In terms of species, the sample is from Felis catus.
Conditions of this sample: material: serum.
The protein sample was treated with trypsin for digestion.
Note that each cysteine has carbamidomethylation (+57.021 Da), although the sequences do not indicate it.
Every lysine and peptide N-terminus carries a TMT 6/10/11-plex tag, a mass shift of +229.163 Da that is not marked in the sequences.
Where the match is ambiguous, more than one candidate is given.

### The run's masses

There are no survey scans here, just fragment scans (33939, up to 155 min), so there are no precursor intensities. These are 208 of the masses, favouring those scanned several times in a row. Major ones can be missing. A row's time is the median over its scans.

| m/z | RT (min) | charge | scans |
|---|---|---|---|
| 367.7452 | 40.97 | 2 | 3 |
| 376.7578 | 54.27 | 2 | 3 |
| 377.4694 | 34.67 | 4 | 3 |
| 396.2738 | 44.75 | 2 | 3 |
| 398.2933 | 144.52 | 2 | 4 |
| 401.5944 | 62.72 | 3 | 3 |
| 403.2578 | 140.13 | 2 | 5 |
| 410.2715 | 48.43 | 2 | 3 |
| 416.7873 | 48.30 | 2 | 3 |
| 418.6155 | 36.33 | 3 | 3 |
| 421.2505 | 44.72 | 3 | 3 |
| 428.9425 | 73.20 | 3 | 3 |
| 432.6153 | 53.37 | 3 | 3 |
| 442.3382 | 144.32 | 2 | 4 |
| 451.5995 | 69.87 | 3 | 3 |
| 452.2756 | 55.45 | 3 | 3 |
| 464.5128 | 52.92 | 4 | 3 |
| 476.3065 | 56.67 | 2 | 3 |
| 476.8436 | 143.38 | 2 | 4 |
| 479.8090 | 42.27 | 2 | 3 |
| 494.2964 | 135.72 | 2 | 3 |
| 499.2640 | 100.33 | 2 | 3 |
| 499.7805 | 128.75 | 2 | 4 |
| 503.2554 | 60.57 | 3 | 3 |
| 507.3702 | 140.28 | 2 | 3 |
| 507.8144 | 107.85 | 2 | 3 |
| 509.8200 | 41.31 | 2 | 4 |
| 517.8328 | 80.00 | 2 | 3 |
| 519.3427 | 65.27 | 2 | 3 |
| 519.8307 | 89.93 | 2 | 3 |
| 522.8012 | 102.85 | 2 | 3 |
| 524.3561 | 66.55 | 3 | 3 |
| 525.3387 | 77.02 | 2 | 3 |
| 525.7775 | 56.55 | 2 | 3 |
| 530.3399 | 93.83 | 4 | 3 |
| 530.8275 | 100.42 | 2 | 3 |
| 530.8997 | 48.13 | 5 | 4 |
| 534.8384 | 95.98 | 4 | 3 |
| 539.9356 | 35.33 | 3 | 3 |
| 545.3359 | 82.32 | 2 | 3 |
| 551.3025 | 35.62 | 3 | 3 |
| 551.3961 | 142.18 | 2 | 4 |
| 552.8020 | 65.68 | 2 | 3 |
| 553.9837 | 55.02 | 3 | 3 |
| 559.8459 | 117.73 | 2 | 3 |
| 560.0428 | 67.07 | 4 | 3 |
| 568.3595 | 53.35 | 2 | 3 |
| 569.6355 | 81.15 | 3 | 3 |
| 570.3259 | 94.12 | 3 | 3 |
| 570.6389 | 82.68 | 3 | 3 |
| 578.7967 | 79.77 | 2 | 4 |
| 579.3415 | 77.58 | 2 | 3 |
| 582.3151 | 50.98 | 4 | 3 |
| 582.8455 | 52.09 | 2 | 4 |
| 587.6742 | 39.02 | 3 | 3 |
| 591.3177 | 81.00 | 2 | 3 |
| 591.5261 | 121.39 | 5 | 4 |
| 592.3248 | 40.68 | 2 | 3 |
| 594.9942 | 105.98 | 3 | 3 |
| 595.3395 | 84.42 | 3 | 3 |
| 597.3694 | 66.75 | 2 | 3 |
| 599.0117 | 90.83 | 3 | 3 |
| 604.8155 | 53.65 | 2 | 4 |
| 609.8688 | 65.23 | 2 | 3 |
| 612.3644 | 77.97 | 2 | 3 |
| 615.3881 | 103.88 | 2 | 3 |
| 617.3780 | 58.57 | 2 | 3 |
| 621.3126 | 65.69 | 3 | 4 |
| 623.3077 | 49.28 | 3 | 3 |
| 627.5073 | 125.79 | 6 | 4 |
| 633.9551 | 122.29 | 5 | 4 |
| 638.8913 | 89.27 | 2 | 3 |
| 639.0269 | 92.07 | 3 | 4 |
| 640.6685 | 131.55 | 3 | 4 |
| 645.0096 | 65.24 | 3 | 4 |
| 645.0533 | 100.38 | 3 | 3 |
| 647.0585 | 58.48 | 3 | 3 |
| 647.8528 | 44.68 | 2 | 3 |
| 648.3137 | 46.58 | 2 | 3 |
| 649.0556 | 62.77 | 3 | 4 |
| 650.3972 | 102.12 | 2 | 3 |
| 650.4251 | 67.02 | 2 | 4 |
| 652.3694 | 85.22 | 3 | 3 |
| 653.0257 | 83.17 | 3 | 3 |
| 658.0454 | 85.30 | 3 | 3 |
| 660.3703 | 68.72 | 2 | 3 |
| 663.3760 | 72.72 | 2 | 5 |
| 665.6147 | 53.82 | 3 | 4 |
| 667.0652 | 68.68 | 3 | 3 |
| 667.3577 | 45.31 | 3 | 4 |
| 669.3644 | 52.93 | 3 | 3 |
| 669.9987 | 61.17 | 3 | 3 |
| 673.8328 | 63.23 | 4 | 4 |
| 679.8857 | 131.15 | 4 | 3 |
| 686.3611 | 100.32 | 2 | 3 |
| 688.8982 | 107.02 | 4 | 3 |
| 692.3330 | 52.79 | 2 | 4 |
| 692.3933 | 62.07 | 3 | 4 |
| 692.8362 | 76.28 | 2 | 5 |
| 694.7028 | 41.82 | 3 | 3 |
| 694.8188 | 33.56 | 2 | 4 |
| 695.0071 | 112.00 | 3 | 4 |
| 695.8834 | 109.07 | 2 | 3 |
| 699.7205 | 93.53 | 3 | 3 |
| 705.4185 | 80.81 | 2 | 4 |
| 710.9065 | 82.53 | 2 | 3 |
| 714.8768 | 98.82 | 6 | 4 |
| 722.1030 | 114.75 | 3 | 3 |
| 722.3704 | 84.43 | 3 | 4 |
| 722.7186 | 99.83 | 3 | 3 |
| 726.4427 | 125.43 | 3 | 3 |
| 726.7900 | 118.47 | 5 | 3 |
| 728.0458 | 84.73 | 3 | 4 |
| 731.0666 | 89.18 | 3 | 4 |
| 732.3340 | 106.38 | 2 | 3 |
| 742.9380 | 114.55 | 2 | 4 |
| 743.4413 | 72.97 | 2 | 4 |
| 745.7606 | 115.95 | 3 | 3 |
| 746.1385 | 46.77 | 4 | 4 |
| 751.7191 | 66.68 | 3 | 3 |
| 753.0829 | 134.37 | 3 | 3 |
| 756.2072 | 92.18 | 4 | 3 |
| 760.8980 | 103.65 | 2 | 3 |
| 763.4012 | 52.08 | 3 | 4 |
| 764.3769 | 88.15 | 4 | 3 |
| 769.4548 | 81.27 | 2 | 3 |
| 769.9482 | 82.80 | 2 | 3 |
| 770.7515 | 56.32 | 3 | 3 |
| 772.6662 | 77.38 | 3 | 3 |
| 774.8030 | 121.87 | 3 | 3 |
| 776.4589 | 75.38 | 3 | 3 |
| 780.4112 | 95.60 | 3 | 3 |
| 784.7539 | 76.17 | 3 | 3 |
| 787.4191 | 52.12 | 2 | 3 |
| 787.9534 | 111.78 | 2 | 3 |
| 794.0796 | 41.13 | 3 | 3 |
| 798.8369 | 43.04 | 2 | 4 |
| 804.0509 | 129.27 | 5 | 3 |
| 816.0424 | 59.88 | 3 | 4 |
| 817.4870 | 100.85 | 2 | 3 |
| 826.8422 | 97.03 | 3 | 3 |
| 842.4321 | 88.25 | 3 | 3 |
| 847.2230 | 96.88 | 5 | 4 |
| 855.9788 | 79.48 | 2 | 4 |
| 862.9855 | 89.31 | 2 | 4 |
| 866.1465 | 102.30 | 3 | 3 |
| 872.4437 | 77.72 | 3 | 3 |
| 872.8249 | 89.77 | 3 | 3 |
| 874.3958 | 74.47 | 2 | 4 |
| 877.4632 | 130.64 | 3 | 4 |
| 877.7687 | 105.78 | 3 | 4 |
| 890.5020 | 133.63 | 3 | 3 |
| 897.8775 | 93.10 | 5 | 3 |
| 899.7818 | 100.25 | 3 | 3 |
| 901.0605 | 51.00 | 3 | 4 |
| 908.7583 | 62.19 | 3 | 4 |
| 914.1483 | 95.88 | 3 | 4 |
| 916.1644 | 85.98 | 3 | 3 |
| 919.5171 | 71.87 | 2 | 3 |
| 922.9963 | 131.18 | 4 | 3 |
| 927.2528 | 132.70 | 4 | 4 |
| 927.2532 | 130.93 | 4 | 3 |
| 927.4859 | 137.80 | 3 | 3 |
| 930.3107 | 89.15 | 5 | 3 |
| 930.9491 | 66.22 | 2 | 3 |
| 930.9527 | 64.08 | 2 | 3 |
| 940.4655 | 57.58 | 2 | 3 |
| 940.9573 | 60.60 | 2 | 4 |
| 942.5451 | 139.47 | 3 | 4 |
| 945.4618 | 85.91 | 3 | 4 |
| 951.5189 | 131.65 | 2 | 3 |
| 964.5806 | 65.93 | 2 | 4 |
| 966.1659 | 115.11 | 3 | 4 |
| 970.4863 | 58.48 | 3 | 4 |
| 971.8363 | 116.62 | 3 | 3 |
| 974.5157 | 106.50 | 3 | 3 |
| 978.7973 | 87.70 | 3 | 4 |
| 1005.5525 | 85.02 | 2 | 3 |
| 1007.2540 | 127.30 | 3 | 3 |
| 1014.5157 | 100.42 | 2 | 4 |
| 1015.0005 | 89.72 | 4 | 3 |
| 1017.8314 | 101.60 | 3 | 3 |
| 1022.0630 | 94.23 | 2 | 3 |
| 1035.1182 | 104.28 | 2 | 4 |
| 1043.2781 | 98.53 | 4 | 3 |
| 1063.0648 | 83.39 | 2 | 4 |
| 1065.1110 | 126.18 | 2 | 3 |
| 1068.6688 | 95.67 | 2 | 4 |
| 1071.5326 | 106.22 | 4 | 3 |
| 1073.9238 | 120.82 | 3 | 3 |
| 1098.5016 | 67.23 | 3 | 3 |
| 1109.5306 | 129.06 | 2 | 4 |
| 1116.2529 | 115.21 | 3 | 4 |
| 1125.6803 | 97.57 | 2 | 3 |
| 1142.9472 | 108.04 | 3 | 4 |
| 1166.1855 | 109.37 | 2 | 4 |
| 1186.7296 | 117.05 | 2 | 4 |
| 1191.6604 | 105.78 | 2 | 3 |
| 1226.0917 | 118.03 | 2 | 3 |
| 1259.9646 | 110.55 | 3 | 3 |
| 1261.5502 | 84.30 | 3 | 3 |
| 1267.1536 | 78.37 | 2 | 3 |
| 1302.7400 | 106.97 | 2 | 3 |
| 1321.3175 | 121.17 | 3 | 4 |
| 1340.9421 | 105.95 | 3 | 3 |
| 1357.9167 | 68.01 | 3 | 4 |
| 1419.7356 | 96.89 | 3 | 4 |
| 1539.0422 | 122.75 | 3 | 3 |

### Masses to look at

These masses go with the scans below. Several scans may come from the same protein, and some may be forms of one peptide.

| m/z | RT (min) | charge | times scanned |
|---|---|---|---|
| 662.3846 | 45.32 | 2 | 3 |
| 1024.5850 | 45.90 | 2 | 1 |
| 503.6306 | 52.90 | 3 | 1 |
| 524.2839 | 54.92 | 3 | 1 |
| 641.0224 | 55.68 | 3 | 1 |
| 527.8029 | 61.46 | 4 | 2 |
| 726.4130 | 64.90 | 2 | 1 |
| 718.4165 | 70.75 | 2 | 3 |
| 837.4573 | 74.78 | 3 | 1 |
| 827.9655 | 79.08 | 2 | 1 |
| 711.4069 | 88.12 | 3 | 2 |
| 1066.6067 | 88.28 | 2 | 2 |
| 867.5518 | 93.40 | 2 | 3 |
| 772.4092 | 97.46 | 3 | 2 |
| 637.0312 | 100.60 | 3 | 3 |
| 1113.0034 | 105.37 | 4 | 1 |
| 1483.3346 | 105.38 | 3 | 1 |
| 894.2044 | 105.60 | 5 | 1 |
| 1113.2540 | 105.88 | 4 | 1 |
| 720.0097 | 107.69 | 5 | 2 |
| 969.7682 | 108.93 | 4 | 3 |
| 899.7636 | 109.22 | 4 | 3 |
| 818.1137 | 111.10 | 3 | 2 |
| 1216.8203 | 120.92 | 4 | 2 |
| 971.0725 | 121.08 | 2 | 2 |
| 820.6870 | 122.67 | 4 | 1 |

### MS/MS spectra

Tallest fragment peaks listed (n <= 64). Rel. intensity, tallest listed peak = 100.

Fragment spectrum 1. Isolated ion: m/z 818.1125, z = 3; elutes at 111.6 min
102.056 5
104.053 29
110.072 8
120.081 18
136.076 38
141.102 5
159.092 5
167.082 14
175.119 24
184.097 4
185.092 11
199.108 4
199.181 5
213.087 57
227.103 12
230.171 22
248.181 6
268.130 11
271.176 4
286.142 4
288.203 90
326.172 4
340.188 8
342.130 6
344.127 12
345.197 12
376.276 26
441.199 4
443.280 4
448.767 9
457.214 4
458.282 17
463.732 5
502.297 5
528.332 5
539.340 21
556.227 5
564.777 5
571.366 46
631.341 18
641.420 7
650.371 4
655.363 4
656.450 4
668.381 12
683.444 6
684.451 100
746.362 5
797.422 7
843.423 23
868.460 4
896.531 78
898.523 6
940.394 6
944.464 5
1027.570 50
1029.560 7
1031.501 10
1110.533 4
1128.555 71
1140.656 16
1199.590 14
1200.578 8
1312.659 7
Leading candidate: DLLLPDMLLAPSTPDEVDLR, 0.99
Protein: Inter-alpha-trypsin inhibitor heavy chain 4 (ITIH4, A0ABI7XZM6)
Fragment ions: 102.056: E immonium, 104.053: M immonium, 167.082: internal-PS-18, 175.119: y1, 185.092: internal-PS, 199.108: internal-TP, 213.087: internal-PD, 230.171: cleaved tag, 268.130: internal-PST-18, 271.176: y2-17, 286.142: internal-PST, 288.203: y2, 326.172: internal-LPD, 342.130: internal-PDE, 344.127: internal-PDM, 345.197: b1, 441.199: internal-PDEV, 457.214: internal-LPDM, 458.282: b2, 463.732: y8-18(2+), 502.297: y4, 556.227: internal-PDEVD, 564.777: y10(2+), 571.366: b3, 631.341: y5, 656.450: a4, 684.451: b4, 746.362: y6, 843.423: y7, 896.531: b6, 944.464: y8, 1027.570: b7, 1031.501: y9, 1110.533: y10-18, 1128.555: y10, 1140.656: b8, 1199.590: y11

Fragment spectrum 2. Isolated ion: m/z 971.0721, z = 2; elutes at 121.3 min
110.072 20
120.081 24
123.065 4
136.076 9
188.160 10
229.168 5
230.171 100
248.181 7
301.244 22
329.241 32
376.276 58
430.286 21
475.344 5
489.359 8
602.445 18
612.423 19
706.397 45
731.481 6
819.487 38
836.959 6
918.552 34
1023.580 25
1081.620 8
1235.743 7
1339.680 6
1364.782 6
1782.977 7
Leading candidate: VTFELVYEELLK, 0.99
Protein: Inter-alpha-trypsin inhibitor heavy chain 4 (ITIH4, A0ABI7XZM6)
Fragment ions: 120.081: F immonium, 136.076: Y immonium, 230.171: cleaved tag, 301.244: a1, 329.241: b1, 376.276: y1, 430.286: b2, 489.359: y2, 602.445: y3, 706.397: b4, 731.481: y4, 819.487: b5, 918.552: b6, 1023.580: y6, 1081.620: b7, 1235.743: y8, 1339.680: b9, 1364.782: y9

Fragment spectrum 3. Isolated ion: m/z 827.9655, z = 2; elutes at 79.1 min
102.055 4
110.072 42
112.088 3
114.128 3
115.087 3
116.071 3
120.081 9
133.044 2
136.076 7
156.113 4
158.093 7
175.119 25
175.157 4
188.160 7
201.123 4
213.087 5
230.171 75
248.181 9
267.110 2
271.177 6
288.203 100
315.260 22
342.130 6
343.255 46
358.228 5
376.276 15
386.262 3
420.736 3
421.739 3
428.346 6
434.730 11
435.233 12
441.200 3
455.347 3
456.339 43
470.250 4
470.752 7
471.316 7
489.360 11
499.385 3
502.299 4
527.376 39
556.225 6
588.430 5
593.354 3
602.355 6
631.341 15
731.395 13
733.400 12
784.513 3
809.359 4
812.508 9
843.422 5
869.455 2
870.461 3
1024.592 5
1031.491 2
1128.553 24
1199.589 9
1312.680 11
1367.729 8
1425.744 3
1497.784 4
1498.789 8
Compared with scan 1, the neutral mass is about 797.40 Da lighter. The peaks in common include that scan's y1, y2, y4, y5, y7, y10 and y11. Shifted by that mass: scan 1's b8 to 343.255 (b1 here).
Leading candidate: LLAPSTPDEVDLR, 0.99
Protein: Inter-alpha-trypsin inhibitor heavy chain 4 (ITIH4, A0ABI7XZM6)
Fragment ions: 102.055: E immonium, 112.088: R-17 immonium, 158.093: y1-17, 175.119: y1, 213.087: internal-PD, 230.171: cleaved tag, 271.177: y2-17, 288.203: y2, 315.260: a1, 342.130: internal-PDE, 343.255: b1, 428.346: a2, 441.200: internal-PDEV, 456.339: b2, 499.385: a3, 502.299: y4, 527.376: b3, 556.225: internal-PDEVD, 631.341: y5, 784.513: a6, 812.508: b6, 843.422: y7, 1024.592: b8, 1128.553: y10, 1199.589: y11, 1312.680: y12, 1367.729: b11

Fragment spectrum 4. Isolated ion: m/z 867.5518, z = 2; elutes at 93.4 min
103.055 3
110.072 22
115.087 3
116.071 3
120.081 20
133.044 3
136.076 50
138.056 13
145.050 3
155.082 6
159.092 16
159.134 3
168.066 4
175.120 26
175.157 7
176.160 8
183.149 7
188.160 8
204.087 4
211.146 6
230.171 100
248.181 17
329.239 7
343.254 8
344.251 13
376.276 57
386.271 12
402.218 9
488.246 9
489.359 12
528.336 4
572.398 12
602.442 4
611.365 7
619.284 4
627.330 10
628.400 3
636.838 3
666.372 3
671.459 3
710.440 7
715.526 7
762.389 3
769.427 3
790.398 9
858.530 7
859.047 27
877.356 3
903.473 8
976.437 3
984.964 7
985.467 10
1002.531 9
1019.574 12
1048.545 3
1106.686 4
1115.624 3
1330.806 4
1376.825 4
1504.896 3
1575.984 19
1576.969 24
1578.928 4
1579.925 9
Leading candidate: RLEVYELLLK, 0.99
Protein: Inter-alpha-trypsin inhibitor heavy chain 4 (ITIH4, A0ABI7XZM6)
Fragment ions: 136.076: Y immonium, 230.171: cleaved tag, 376.276: y1, 386.271: b1, 489.359: y2, 602.442: y3, 611.365: b3-17, 628.400: b3, 710.440: b4-17, 715.526: y4, 859.047: precursor-17(2+), 1002.531: b6-17, 1019.574: b6, 1106.686: y7, 1115.624: b7-17, 1330.806: y9-18

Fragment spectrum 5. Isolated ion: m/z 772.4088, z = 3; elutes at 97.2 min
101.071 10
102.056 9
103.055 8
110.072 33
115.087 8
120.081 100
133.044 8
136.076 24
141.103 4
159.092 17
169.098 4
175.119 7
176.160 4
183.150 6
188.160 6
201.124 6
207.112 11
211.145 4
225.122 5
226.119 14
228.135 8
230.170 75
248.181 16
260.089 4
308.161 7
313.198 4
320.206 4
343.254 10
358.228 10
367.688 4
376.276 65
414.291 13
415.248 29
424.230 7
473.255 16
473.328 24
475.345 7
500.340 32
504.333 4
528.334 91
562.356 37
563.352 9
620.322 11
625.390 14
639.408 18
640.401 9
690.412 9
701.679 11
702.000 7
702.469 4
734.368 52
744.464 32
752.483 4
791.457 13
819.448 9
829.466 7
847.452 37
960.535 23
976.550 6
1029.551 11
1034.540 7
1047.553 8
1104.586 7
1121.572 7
Leading candidate: DQFNLISFSGDATQWK, 0.99
Protein: Inter-alpha-trypsin inhibitor heavy chain 4 (ITIH4, A0ABI7XZM6)
Fragment ions: 101.071: Q immonium, 120.081: F immonium, 159.092: W immonium, 230.170: cleaved tag, 260.089: internal-SGD, 376.276: y1, 473.255: b2, 562.356: y2, 620.322: b3, 690.412: y3, 734.368: b4, 791.457: y4, 847.452: b5, 960.535: b6, 1029.551: b7-18, 1034.540: y7, 1047.553: b7, 1121.572: y8

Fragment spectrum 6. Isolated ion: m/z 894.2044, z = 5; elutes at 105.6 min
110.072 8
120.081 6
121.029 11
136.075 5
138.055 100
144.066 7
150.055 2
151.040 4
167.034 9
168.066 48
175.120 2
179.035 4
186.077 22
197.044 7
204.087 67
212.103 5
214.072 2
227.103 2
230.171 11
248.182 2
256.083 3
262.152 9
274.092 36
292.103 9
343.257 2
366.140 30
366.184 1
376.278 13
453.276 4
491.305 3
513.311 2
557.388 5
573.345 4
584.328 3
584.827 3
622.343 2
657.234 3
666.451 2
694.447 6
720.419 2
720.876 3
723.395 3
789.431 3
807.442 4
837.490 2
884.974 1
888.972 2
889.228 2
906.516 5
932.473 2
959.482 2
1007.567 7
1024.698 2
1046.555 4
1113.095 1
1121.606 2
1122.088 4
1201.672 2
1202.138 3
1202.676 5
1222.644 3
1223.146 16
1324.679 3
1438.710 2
Leading candidate: ETLFSVTPGLNMTMDK with an N-glycan of about 2223 Da, composition not settled, taking the precursor as the M+2 isotope peak, 0.90
Protein: Inter-alpha-trypsin inhibitor heavy chain 4 (ITIH4, A0ABI7XZM6)
Fragment ions: 120.081: F immonium, 138.055: HexNAc fragment, 144.066: HexNAc fragment, 168.066: HexNAc-2H2O, 186.077: HexNAc-H2O, 204.087: HexNAc, 230.171: cleaved tag, 366.140: HexHexNAc, 376.278: y1, 491.305: y2, 573.345: b3, 622.343: y3, 720.419: b4, 723.395: y4, 789.431: b5-18, 807.442: b5, 906.516: b6, 1007.567: b7, 1121.606: Y0(2+), 1223.146: Y1(2+), 1324.679: Y2(2+)

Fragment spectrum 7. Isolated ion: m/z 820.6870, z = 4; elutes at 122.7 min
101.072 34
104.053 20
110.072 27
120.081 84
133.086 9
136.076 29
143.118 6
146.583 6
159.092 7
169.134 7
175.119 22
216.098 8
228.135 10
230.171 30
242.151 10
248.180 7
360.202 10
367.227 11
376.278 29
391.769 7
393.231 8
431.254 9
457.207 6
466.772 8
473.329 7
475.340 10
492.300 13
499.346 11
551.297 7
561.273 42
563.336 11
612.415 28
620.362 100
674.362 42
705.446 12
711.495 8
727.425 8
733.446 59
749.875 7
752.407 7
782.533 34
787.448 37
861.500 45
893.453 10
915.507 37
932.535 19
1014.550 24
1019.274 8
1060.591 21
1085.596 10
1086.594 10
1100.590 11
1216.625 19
Leading candidate: YVAGIQAQGGTNINDAM[Oxidation]LMAVQLLSNANR with an M+1 precursor, 0.65; YVAGIQAQGGTNINDAMLM[Oxidation]AVQLLSNANR with an M+1 precursor, 0.15; YVAGIQAQGGTN[Deamidated]INDAM[Oxidation]LMAVQLLSNANR, 0.05; something unlisted, 0.15
Protein: Inter-alpha-trypsin inhibitor heavy chain 4 (ITIH4, A0ABI7XZM6)
Fragment ions (top candidate): 101.072: Q immonium, 104.053: M immonium, 136.076: Y immonium, 175.119: y1, 216.098: internal-TN, 228.135: internal-NI, 230.171: cleaved tag, 242.151: internal-IQ, 360.202: y3, 393.231: b1, 457.207: y4-17, 492.300: b2, 561.273: y5, 563.336: b3, 620.362: b4, 674.362: y6, 705.446: a5, 733.446: b5, 787.448: y7, 861.500: b6, 915.507: y8, 932.535: b7, 1014.550: y9, 1060.591: b8, 1085.596: y10, 1086.594: y10 isotope, 1100.590: b9-17, 1216.625: y11

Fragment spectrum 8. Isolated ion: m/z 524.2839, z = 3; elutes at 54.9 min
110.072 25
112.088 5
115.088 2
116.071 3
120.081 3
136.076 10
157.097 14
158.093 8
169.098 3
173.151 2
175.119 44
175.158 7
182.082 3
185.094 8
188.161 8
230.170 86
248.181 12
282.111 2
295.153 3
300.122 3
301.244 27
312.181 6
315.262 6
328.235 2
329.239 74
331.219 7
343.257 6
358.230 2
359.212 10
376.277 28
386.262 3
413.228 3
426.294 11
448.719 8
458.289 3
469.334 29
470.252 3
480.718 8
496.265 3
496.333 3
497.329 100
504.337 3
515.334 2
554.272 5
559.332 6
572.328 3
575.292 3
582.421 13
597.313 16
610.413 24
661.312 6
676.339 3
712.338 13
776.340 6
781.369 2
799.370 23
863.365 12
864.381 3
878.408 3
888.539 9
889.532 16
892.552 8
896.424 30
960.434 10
Leading candidate: VPAIPSDTM[Oxidation]THR with an M+1 precursor, 0.99
Protein: Inter-alpha-trypsin inhibitor heavy chain 4 (ITIH4, A0ABI7XZM6)
Fragment ions: 110.072: H immonium, 112.088: R-17 immonium, 157.097: internal-PS-28, 158.093: y1-17, 169.098: internal-PA, 175.119: y1, 185.094: internal-PS, 230.170: cleaved tag, 282.111: internal-PSD-18, 295.153: y2-17, 300.122: internal-PSD, 301.244: a1, 312.181: y2, 329.239: b1, 413.228: y3, 426.294: b2, 448.719: y8-64(2+), 469.334: a3, 480.718: y8(2+), 496.265: y4-64, 497.329: b3, 582.421: a4, 597.313: y5-64, 610.413: b4, 661.312: y5, 712.338: y6-64, 776.340: y6, 799.370: y7-64, 863.365: y7, 896.424: y8-64, 960.434: y8

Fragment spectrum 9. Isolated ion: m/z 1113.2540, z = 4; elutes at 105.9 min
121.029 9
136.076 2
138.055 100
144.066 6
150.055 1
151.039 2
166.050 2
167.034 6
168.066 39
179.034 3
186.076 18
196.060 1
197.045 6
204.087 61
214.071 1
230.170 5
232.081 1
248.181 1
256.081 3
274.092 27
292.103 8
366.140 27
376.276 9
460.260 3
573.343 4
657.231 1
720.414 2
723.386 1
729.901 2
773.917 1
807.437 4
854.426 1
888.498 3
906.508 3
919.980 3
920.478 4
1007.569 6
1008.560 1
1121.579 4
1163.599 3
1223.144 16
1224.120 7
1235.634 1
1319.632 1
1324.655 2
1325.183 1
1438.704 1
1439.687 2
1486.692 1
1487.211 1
Leading candidate: ETLFSVTPGLNMTMDK carrying about 2206 Da of N-glycan of unsettled composition, taking the precursor as the M+2 isotope peak, 0.90
Protein: Inter-alpha-trypsin inhibitor heavy chain 4 (ITIH4, A0ABI7XZM6)
Fragment ions: 138.055: HexNAc fragment, 144.066: HexNAc fragment, 168.066: HexNAc-2H2O, 186.076: HexNAc-H2O, 204.087: HexNAc, 230.170: cleaved tag, 274.092: NeuAc-H2O, 292.103: NeuAc, 366.140: HexHexNAc, 376.276: y1, 460.260: b2, 573.343: b3, 657.231: HexHexNAcNeuAc, 720.414: b4, 723.386: y4, 807.437: b5, 854.426: y5, 888.498: b6-18, 906.508: b6, 1007.569: b7, 1121.579: Y0(2+), 1223.144: Y1(2+), 1235.634: y9, 1319.632: y10-17, 1324.655: Y2(2+)

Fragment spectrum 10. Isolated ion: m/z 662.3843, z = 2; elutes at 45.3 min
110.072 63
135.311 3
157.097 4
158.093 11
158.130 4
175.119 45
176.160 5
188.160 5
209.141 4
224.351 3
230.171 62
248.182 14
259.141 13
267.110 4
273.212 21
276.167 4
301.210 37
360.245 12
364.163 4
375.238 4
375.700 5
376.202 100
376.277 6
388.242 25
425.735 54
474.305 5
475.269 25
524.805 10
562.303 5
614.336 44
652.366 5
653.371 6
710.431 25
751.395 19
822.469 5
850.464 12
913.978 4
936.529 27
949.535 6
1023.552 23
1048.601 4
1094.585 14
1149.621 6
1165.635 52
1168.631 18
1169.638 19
Leading candidate: ASPEHVVVTR, 0.99
Protein: Inter-alpha-trypsin inhibitor heavy chain 4 (ITIH4, A0ABI7XZM6)
Fragment ions: 110.072: H immonium, 158.093: y1-17, 175.119: y1, 230.171: cleaved tag, 259.141: y2-17, 267.110: internal-EH, 273.212: a1, 276.167: y2, 301.210: b1, 360.245: a2, 364.163: internal-PEH, 375.238: y3, 376.202: b5(2+), 388.242: b2, 425.735: b6(2+), 474.305: y4, 475.269: b7(2+), 524.805: b8(2+), 562.303: internal-PEHVV, 614.336: b4, 710.431: y6, 751.395: b5, 822.469: a6, 850.464: b6, 936.529: y8, 949.535: b7, 1023.552: y9, 1048.601: b8

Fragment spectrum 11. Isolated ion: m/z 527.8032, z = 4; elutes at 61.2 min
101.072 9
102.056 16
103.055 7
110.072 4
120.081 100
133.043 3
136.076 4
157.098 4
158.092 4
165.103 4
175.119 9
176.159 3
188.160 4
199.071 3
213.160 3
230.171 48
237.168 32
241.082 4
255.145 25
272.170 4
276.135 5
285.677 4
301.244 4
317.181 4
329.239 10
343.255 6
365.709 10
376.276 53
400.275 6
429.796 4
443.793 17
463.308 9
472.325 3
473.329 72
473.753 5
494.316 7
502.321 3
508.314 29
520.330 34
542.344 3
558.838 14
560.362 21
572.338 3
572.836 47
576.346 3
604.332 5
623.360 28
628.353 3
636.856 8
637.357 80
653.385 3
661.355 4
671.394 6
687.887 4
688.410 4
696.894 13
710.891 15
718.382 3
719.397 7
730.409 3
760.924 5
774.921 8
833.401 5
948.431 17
Leading candidate: VAEKEEEFQSPK, 0.99
Protein: Inter-alpha-trypsin inhibitor heavy chain 4 (ITIH4, A0ABI7XZM6)
Fragment ions: 101.072: Q immonium, 102.056: E immonium, 120.081: F immonium, 230.171: cleaved tag, 237.168: y2(2+), 272.170: y3-17(2+), 276.135: internal-FQ, 301.244: a1, 329.239: b1, 376.276: y1, 400.275: b2, 443.793: b4(2+), 473.329: y2, 508.314: b5(2+), 560.362: y3, 572.836: b6(2+), 628.353: b7-18(2+), 637.357: b7(2+), 671.394: y4-17, 710.891: b8(2+), 774.921: b9(2+)

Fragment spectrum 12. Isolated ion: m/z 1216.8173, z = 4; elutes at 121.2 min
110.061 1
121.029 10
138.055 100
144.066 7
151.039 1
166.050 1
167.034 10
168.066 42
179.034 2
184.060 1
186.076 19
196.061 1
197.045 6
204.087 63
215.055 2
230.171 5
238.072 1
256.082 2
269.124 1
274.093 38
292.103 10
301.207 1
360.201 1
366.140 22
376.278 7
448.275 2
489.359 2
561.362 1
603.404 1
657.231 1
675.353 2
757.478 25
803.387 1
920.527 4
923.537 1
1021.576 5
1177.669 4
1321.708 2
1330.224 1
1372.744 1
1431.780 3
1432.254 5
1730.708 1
Leading candidate: AFITN[Glycan:HexNAc4Hex5NeuAc2]FSMIIDGVTYPGNIK, 0.90
Protein: Inter-alpha-trypsin inhibitor heavy chain 4 (ITIH4, A0ABI7XZM6)
Fragment ions: 138.055: HexNAc fragment, 144.066: HexNAc fragment, 168.066: HexNAc-2H2O, 186.076: HexNAc-H2O, 204.087: HexNAc, 230.171: cleaved tag, 269.124: internal-PGN, 274.093: NeuAc-H2O, 292.103: NeuAc, 301.207: b1, 366.140: HexHexNAc, 376.278: y1, 448.275: b2, 489.359: y2, 561.362: b3, 603.404: y3, 657.231: HexHexNAcNeuAc, 757.478: y5, 920.527: y6, 923.537: b6, 1021.576: y7, 1177.669: y9, 1330.224: Y0(2+), 1431.780: Y1(2+)

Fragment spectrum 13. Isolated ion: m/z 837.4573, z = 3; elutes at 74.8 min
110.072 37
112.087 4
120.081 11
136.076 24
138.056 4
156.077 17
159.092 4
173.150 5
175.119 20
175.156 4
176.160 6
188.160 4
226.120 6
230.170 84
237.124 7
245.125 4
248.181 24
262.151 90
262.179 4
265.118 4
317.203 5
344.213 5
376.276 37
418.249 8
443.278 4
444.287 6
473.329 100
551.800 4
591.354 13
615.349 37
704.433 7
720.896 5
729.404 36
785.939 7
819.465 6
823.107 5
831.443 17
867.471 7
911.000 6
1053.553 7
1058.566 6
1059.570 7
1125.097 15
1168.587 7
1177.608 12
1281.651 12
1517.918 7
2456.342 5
Leading candidate: STPQKNDIDIYSLTVDSR, 0.99
Protein: Inter-alpha-trypsin inhibitor heavy chain 4 (ITIH4, A0ABI7XZM6)
Fragment ions: 112.087: R-17 immonium, 136.076: Y immonium, 175.119: y1, 226.120: internal-PQ, 230.170: cleaved tag, 245.125: y2-17, 262.151: y2, 317.203: b1, 418.249: b2, 615.349: b7(2+), 720.896: b9-17(2+), 729.404: b9(2+), 785.939: b10(2+), 831.443: precursor-18(3+), 867.471: b11(2+), 911.000: b12(2+), 1053.553: y9, 1125.097: b16(2+), 1168.587: y10, 1281.651: y11

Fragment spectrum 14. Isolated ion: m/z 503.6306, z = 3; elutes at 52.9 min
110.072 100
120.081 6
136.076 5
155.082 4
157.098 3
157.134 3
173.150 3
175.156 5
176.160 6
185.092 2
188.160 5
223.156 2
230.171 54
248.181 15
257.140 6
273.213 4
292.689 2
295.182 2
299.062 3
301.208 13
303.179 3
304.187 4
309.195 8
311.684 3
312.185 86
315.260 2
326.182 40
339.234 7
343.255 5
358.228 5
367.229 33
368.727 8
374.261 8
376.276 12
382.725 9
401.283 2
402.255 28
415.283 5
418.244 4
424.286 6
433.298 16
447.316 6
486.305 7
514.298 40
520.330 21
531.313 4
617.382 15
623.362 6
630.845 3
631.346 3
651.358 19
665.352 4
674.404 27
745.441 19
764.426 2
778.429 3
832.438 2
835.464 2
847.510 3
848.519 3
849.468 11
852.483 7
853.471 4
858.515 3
Leading candidate: HFHLAGPSGK, 0.99
Protein: a variant or close relative of Inter-alpha-trypsin inhibitor heavy chain 4 (ITIH4, A0ABI7XZM6)
Fragment ions: 110.072: H immonium, 120.081: F immonium, 155.082: internal-GP, 157.098: internal-PS-28, 185.092: internal-PS, 230.171: cleaved tag, 309.195: y4(2+), 326.182: b3(2+), 339.234: a1, 367.229: b1, 376.276: y1, 382.725: b4(2+), 418.244: b5(2+), 433.298: y2, 486.305: a2, 514.298: b2, 520.330: y3, 617.382: y4, 623.362: a3, 651.358: b3, 674.404: y5, 745.441: y6

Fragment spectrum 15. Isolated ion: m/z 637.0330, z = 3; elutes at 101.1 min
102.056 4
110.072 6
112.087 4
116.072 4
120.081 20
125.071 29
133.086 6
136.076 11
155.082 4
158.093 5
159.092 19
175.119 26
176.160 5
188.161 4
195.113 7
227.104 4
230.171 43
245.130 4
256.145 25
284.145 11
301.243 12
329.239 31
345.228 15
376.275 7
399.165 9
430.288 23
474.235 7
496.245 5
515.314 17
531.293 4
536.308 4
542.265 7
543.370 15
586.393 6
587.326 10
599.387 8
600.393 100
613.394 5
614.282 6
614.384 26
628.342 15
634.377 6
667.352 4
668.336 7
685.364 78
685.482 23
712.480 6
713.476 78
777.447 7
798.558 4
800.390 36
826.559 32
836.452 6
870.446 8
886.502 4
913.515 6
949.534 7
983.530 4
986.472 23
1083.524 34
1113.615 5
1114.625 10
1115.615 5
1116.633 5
Leading candidate: VTIGLLPWDGPGEGLR, 0.99
Protein: Inter-alpha-trypsin inhibitor heavy chain 4 (ITIH4, A0ABI7XZM6)
Fragment ions: 102.056: E immonium, 112.087: R-17 immonium, 155.082: internal-GP, 158.093: y1-17, 159.092: W immonium, 175.119: y1, 230.171: cleaved tag, 301.243: a1, 329.239: b1, 345.228: y3, 399.165: internal-PWD, 430.288: b2, 531.293: y5, 542.265: y10(2+), 543.370: b3, 600.393: b4, 628.342: y6, 667.352: y7-18, 668.336: y7-17, 685.364: y7, 685.482: a5, 713.476: b5, 800.390: y8, 826.559: b6, 986.472: y9, 1083.524: y10

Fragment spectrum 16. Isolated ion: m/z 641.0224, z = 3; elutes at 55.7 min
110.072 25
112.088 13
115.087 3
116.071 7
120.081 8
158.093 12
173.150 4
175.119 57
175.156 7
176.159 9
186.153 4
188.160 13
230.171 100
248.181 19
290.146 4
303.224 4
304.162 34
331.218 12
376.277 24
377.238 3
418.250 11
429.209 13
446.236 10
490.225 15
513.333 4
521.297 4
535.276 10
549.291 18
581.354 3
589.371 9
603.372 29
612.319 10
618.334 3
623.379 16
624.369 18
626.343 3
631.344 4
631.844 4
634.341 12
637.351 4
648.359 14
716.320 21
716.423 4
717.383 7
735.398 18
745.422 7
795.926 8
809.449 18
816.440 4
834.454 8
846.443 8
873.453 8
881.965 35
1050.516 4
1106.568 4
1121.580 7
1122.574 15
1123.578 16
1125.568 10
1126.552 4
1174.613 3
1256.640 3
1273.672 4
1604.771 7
Leading candidate: TSMVVTKPEGEER, 0.99
Protein: Inter-alpha-trypsin inhibitor heavy chain 4 (ITIH4, A0ABI7XZM6)
Fragment ions: 112.088: R-17 immonium, 158.093: y1-17, 175.119: y1, 230.171: cleaved tag, 303.224: a1, 304.162: y2, 331.218: b1, 418.250: b2, 490.225: y4, 521.297: a3, 549.291: b3, 603.372: b7(2+), 637.351: y9(2+), 648.359: b4, 716.320: y6, 716.423: b9(2+), 795.926: y12(2+), 809.449: b11(2+)

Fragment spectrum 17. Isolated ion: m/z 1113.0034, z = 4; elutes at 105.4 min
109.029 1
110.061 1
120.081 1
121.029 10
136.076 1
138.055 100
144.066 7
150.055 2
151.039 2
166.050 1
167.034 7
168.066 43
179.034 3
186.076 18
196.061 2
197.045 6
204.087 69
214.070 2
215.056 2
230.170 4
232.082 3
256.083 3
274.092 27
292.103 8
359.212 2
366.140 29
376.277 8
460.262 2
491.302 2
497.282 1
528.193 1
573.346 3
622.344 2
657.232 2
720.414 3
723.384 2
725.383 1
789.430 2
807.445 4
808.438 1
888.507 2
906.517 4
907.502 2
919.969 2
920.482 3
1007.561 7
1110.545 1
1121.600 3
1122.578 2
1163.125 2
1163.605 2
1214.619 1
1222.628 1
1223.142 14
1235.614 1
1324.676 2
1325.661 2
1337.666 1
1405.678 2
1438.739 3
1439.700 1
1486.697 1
Leading candidate: ETLFSVTPGLN[Glycan:HexNAc4Hex5NeuAc2]MTMDK with an M+2 precursor, 0.90
Protein: Inter-alpha-trypsin inhibitor heavy chain 4 (ITIH4, A0ABI7XZM6)
Fragment ions: 120.081: F immonium, 138.055: HexNAc fragment, 144.066: HexNAc fragment, 168.066: HexNAc-2H2O, 186.076: HexNAc-H2O, 204.087: HexNAc, 230.170: cleaved tag, 274.092: NeuAc-H2O, 292.103: NeuAc, 359.212: b1, 366.140: HexHexNAc, 376.277: y1, 460.262: b2, 491.302: y2, 528.193: Hex2HexNAc, 573.346: b3, 622.344: y3, 657.232: HexHexNAcNeuAc, 720.414: b4, 723.384: y4, 789.430: b5-18, 807.445: b5, 888.507: b6-18, 906.517: b6, 1007.561: b7, 1121.600: Y0(2+), 1223.142: Y1(2+), 1235.614: y9, 1324.676: Y2(2+)

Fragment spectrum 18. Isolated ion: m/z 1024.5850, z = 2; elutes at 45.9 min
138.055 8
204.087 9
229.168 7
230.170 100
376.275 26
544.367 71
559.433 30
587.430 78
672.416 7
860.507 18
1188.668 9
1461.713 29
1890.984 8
Leading candidate: KPSGSSADTSQPAK, 0.90
Protein: Inter-alpha-trypsin inhibitor heavy chain 4 (ITIH4, A0ABI7XZM6)
Fragment ions: 230.170: cleaved tag, 376.275: y1, 544.367: y3, 559.433: a1, 587.430: b1, 672.416: y4, 860.507: y6, 1188.668: b8

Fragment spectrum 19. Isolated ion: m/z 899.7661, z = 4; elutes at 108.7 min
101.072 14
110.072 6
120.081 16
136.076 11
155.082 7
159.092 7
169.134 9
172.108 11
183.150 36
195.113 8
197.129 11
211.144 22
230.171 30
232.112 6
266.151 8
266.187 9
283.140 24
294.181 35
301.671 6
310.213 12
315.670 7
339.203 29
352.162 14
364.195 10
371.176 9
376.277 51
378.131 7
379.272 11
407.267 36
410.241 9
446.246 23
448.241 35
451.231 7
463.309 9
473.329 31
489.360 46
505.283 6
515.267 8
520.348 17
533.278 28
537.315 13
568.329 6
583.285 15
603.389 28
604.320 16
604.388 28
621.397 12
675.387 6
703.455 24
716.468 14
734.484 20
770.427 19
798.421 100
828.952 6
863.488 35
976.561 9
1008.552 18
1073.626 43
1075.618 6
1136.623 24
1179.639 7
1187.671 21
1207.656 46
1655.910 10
Leading candidate: TDSPPAPIQAPPVILTLPGQSVNPLCVDIK, 0.99
Protein: Inter-alpha-trypsin inhibitor heavy chain 4 (ITIH4, A0ABI7XZM6)
Fragment ions: 101.072: Q immonium, 155.082: internal-PG, 169.134: internal-PV-28, 183.150: internal-PI-28, 195.113: internal-PP, 197.129: internal-PV, 211.144: internal-PI, 230.171: cleaved tag, 266.151: internal-PPA, 283.140: internal-PGQ, 294.181: y3-17(2+), 310.213: internal-PVI, 339.203: internal-PIQ, 371.176: internal-PLC, 376.277: y1, 407.267: internal-PPVI, 410.241: internal-APIQ, 446.246: b2, 489.360: y2, 505.283: a3, 515.267: b3-18, 520.348: internal-PPVIL, 533.278: b3, 537.315: y7(2+), 583.285: internal-PGQSVN, 604.388: y3, 621.397: internal-PPVILT, 703.455: y4, 770.427: a6, 798.421: b6, 863.488: y5, 1008.552: b8, 1073.626: y7, 1136.623: b9, 1187.671: y8, 1207.656: b10, 1655.910: y13

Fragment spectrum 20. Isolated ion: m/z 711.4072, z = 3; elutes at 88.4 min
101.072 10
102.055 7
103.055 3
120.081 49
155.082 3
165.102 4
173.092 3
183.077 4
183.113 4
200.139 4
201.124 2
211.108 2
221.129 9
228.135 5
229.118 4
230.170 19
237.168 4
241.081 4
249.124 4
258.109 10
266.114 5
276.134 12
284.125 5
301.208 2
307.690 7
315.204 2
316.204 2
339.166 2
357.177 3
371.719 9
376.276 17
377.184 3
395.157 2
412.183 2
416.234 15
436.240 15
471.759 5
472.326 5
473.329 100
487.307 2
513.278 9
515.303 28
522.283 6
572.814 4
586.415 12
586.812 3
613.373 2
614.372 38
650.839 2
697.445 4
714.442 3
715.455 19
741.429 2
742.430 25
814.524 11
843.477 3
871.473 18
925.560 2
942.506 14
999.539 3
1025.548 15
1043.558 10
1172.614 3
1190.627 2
Leading candidate: ADVVQEATFQVELPK, 0.99
Protein: Inter-alpha-trypsin inhibitor heavy chain 4 (ITIH4, A0ABI7XZM6)
Fragment ions: 101.072: Q immonium, 102.055: E immonium, 120.081: F immonium, 155.082: internal-AT-18, 173.092: internal-AT, 200.139: internal-VQ-28, 201.124: internal-VE-28, 211.108: internal-VE-18, 221.129: internal-TF-28, 228.135: internal-VQ, 229.118: internal-VE, 230.170: cleaved tag, 237.168: y2(2+), 249.124: internal-TF, 258.109: internal-QE, 276.134: internal-FQ, 301.208: b1, 339.166: internal-VQE-18, 357.177: internal-VQE, 376.276: y1, 377.184: internal-TFQ, 416.234: b2, 473.329: y2, 487.307: a3, 515.303: b3, 586.415: y3, 614.372: b4, 697.445: y4-18, 715.455: y4, 742.430: b5, 814.524: y5, 843.477: a6, 871.473: b6, 925.560: y6-17, 942.506: b7, 1025.548: b8-18, 1043.558: b8, 1172.614: b9-18, 1190.627: b9

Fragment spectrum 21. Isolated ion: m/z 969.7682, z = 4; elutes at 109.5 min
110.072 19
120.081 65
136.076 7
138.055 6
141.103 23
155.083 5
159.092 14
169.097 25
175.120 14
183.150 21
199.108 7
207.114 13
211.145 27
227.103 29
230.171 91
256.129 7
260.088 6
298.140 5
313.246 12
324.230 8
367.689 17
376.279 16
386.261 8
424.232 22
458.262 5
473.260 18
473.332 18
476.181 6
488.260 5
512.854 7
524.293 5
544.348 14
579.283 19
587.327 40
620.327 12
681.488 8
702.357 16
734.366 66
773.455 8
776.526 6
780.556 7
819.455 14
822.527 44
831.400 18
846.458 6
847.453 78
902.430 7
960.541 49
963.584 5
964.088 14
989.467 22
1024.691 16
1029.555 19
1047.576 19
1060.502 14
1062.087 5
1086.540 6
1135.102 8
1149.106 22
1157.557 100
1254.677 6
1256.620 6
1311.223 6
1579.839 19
Compared with scan 5, the neutral mass is about 1560.84 Da heavier. The peaks in common include scan 5's b2, b3, b4, b5, b6 and b7.
Leading candidate: DQFNLISFSGDATQWKPLLVPASAEDVNQAR, 0.99
Protein: Inter-alpha-trypsin inhibitor heavy chain 4 (ITIH4, A0ABI7XZM6)
Fragment ions: 120.081: F immonium, 141.103: internal-PA-28, 159.092: W immonium, 169.097: internal-PA, 175.120: y1, 183.150: internal-PL-28, 211.145: internal-PL, 230.171: cleaved tag, 256.129: internal-PAS, 260.088: internal-SGD, 324.230: internal-PLL, 473.260: b2, 488.260: y4, 544.348: internal-WK, 579.283: y11(2+), 587.327: y5, 620.327: b3, 681.488: internal-KPLL, 702.357: y6, 734.366: b4, 773.455: internal-TQWK, 819.455: a5, 831.400: y7, 847.453: b5, 902.430: y8, 960.541: b6, 989.467: y9, 1029.555: b7-18, 1047.576: b7, 1060.502: y10, 1062.087: y17(2+), 1149.106: b16(2+), 1157.557: y11, 1256.620: y12, 1579.839: y15

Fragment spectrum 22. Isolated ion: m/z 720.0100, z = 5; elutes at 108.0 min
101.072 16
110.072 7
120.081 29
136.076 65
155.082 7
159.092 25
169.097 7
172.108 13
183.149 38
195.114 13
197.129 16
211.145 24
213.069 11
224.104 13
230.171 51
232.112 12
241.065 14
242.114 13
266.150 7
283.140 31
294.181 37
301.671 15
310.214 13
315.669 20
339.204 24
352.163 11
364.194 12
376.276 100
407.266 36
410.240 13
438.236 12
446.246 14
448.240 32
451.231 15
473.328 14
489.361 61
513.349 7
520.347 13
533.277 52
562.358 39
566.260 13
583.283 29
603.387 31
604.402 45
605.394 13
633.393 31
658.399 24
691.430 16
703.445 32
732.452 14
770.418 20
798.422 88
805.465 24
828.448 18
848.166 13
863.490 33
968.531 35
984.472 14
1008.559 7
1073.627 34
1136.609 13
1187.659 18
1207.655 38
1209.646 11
Same neutral mass as scan 19, in a different charge state. The peaks in common include scan 19's b8, b9, b10, y1, y2, y5, y7 and y8.
Leading candidate: TDSPPAPIQAPPVILTLPGQSVNPLCVDIK, 0.90
Protein: Inter-alpha-trypsin inhibitor heavy chain 4 (ITIH4, A0ABI7XZM6)
Fragment ions: 101.072: Q immonium, 230.171: cleaved tag, 266.150: internal-PPA, 283.140: internal-PGQ, 294.181: y3-17(2+), 310.214: internal-PVI, 339.204: internal-PIQ, 376.276: y1, 407.266: internal-PPVI, 410.240: internal-APIQ, 446.246: b2, 489.361: y2, 520.347: internal-PPVIL, 533.277: b3, 583.283: internal-PGQSVN, 798.422: b6, 828.448: y13(2+), 863.490: y5, 1008.559: b8, 1073.627: y7, 1136.609: b9, 1187.659: y8, 1207.655: b10

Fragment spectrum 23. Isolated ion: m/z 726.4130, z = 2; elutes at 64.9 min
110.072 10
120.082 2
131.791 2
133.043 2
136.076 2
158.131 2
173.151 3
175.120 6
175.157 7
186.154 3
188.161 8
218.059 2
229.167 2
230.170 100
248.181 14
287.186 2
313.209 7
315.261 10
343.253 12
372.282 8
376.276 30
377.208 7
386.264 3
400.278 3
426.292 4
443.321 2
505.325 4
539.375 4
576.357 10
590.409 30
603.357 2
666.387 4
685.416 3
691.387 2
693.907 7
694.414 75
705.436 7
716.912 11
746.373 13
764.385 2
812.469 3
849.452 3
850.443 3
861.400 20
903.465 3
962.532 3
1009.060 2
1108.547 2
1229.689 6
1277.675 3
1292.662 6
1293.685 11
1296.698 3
Leading candidate: M[Oxidation]ILASDAEK, 0.90
Protein: Inter-alpha-trypsin inhibitor heavy chain 4 (ITIH4, A0ABI7XZM6)
Fragment ions: 230.170: cleaved tag, 376.276: y1, 377.208: b1, 426.292: b2-64, 505.325: y2, 539.375: b3-64, 576.357: y3, 691.387: y4, 694.414: precursor-64(2+), 812.469: b6-64, 849.452: y6, 962.532: y7

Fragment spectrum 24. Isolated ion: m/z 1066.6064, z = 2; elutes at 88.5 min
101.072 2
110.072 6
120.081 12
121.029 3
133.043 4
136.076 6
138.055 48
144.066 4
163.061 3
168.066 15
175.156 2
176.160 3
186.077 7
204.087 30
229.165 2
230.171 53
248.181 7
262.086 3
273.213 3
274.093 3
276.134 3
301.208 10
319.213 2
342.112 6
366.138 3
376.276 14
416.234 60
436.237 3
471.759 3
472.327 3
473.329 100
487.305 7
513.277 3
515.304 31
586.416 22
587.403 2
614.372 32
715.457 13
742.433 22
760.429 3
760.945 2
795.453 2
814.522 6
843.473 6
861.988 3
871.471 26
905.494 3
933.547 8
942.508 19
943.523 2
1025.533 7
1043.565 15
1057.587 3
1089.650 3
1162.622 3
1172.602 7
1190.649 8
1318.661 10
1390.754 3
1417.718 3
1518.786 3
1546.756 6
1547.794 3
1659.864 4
Same neutral mass as scan 20, at another charge and at about the same time. The peaks in common include scan 20's b6, b7, b8, y1, y2, y3, y4 and y5.
Leading candidate: ADVVQEATFQVELPK, 0.99
Protein: Inter-alpha-trypsin inhibitor heavy chain 4 (ITIH4, A0ABI7XZM6)
Fragment ions: 101.072: Q immonium, 120.081: F immonium, 230.171: cleaved tag, 273.213: a1, 276.134: internal-FQ, 301.208: b1, 376.276: y1, 416.234: b2, 473.329: y2, 487.305: a3, 515.304: b3, 586.416: y3, 614.372: b4, 715.457: y4, 742.433: b5, 814.522: y5, 843.473: a6, 871.471: b6, 942.508: b7, 1025.533: b8-18, 1043.565: b8, 1057.587: precursor-18(2+), 1089.650: y7, 1172.602: b9-18, 1659.864: b13

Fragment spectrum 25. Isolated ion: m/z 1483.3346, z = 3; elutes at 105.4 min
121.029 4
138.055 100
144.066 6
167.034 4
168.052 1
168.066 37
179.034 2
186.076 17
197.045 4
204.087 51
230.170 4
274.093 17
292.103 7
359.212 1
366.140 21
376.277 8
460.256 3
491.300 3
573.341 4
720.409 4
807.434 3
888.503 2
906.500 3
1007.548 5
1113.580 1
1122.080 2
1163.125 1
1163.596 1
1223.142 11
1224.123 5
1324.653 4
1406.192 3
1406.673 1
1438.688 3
Leading candidate: ETLFSVTPGLN[Glycan:HexNAc4Hex5NeuAc2]MTMDK with an M+1 precursor, 0.90
Protein: Inter-alpha-trypsin inhibitor heavy chain 4 (ITIH4, A0ABI7XZM6)
Fragment ions: 138.055: HexNAc fragment, 144.066: HexNAc fragment, 168.066: HexNAc-2H2O, 186.076: HexNAc-H2O, 204.087: HexNAc, 230.170: cleaved tag, 274.093: NeuAc-H2O, 292.103: NeuAc, 359.212: b1, 366.140: HexHexNAc, 376.277: y1, 460.256: b2, 491.300: y2, 573.341: b3, 720.409: b4, 807.434: b5, 888.503: b6-18, 906.500: b6, 1007.548: b7, 1223.142: Y1(2+), 1324.653: Y2(2+)

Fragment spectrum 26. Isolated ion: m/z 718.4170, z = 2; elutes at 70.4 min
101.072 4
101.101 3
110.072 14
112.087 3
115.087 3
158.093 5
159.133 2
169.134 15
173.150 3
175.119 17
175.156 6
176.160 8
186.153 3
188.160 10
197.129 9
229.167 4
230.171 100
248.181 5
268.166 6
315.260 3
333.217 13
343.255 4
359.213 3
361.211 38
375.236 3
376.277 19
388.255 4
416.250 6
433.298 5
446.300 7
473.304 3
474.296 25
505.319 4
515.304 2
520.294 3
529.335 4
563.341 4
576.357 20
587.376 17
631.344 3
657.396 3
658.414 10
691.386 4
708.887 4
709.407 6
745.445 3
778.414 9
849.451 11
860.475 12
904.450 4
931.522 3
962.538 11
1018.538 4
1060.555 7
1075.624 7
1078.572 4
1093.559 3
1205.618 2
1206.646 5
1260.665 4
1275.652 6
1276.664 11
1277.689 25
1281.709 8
Compared with scan 23, the neutral mass is about 15.99 Da lighter. Shared peaks include scan 23's y1, y2, y3, y4, y6 and y7. Shifted by that mass: that scan's b1 to 361.211.
Leading candidate: MILASDAEK, 0.99
Protein: Inter-alpha-trypsin inhibitor heavy chain 4 (ITIH4, A0ABI7XZM6)
Fragment ions: 230.171: cleaved tag, 333.217: a1, 361.211: b1, 376.277: y1, 446.300: a2, 474.296: b2, 505.319: y2, 576.357: y3, 587.376: b3, 658.414: b4, 691.386: y4, 709.407: precursor-18(2+), 745.445: b5, 778.414: y5, 849.451: y6, 860.475: b6, 931.522: b7, 962.538: y7, 1060.555: b8, 1075.624: y8

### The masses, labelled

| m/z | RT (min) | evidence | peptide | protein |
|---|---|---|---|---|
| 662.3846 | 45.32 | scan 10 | ASPEHVVVTR | ITIH4 |
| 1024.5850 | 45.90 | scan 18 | KPSGSSADTSQPAK | ITIH4 |
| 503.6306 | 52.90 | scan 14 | HFHLAGPSGK | a variant or close relative of ITIH4 |
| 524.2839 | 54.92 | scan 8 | VPAIPSDTM[Oxidation]THR with an M+1 precursor | ITIH4 |
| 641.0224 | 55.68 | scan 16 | TSMVVTKPEGEER | ITIH4 |
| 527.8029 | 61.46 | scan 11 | VAEKEEEFQSPK | ITIH4 |
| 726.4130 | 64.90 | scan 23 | M[Oxidation]ILASDAEK | ITIH4 |
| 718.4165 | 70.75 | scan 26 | MILASDAEK | ITIH4 |
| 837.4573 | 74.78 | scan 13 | STPQKNDIDIYSLTVDSR | ITIH4 |
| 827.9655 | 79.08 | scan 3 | LLAPSTPDEVDLR | ITIH4 |
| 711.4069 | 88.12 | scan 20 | ADVVQEATFQVELPK | ITIH4 |
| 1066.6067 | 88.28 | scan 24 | ADVVQEATFQVELPK | ITIH4 |
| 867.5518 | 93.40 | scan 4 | RLEVYELLLK | ITIH4 |
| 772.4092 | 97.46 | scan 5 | DQFNLISFSGDATQWK | ITIH4 |
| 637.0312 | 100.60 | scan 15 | VTIGLLPWDGPGEGLR | ITIH4 |
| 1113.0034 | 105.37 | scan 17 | ETLFSVTPGLN[Glycan:HexNAc4Hex5NeuAc2]MTMDK with an M+2 precursor | ITIH4 |
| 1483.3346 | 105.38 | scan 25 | ETLFSVTPGLN[Glycan:HexNAc4Hex5NeuAc2]MTMDK with an M+1 precursor | ITIH4 |
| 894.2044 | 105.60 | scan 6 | ETLFSVTPGLNMTMDK plus an N-glycan near 2223 Da; its composition is open, taking the precursor as the M+2 isotope peak | ITIH4 |
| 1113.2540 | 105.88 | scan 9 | ETLFSVTPGLNMTMDK carrying about 2206 Da of N-glycan of unsettled composition, taking the precursor as the M+2 isotope peak | ITIH4 |
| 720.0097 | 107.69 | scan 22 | TDSPPAPIQAPPVILTLPGQSVNPLCVDIK | ITIH4 |
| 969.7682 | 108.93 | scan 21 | DQFNLISFSGDATQWKPLLVPASAEDVNQAR | ITIH4 |
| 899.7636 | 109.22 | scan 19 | TDSPPAPIQAPPVILTLPGQSVNPLCVDIK | ITIH4 |
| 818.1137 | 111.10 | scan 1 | DLLLPDMLLAPSTPDEVDLR | ITIH4 |
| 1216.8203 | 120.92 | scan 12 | AFITN[Glycan:HexNAc4Hex5NeuAc2]FSMIIDGVTYPGNIK | ITIH4 |
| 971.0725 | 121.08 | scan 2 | VTFELVYEELLK | ITIH4 |
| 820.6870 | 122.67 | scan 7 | YVAGIQAQGGTNINDAM[Oxidation]LMAVQLLSNANR with an M+1 precursor (modification uncertain) | ITIH4 |

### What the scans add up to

- Scans 1, 2, 3, 4, 5, 6, 7, 8, 9, 10, 11, 12, 13, 14, 15, 16, 17, 18, 19, 20, 21, 22, 23, 24, 25 and 26: 20 peptides of Inter-alpha-trypsin inhibitor heavy chain 4 (ITIH4, A0ABI7XZM6) or of its close relatives.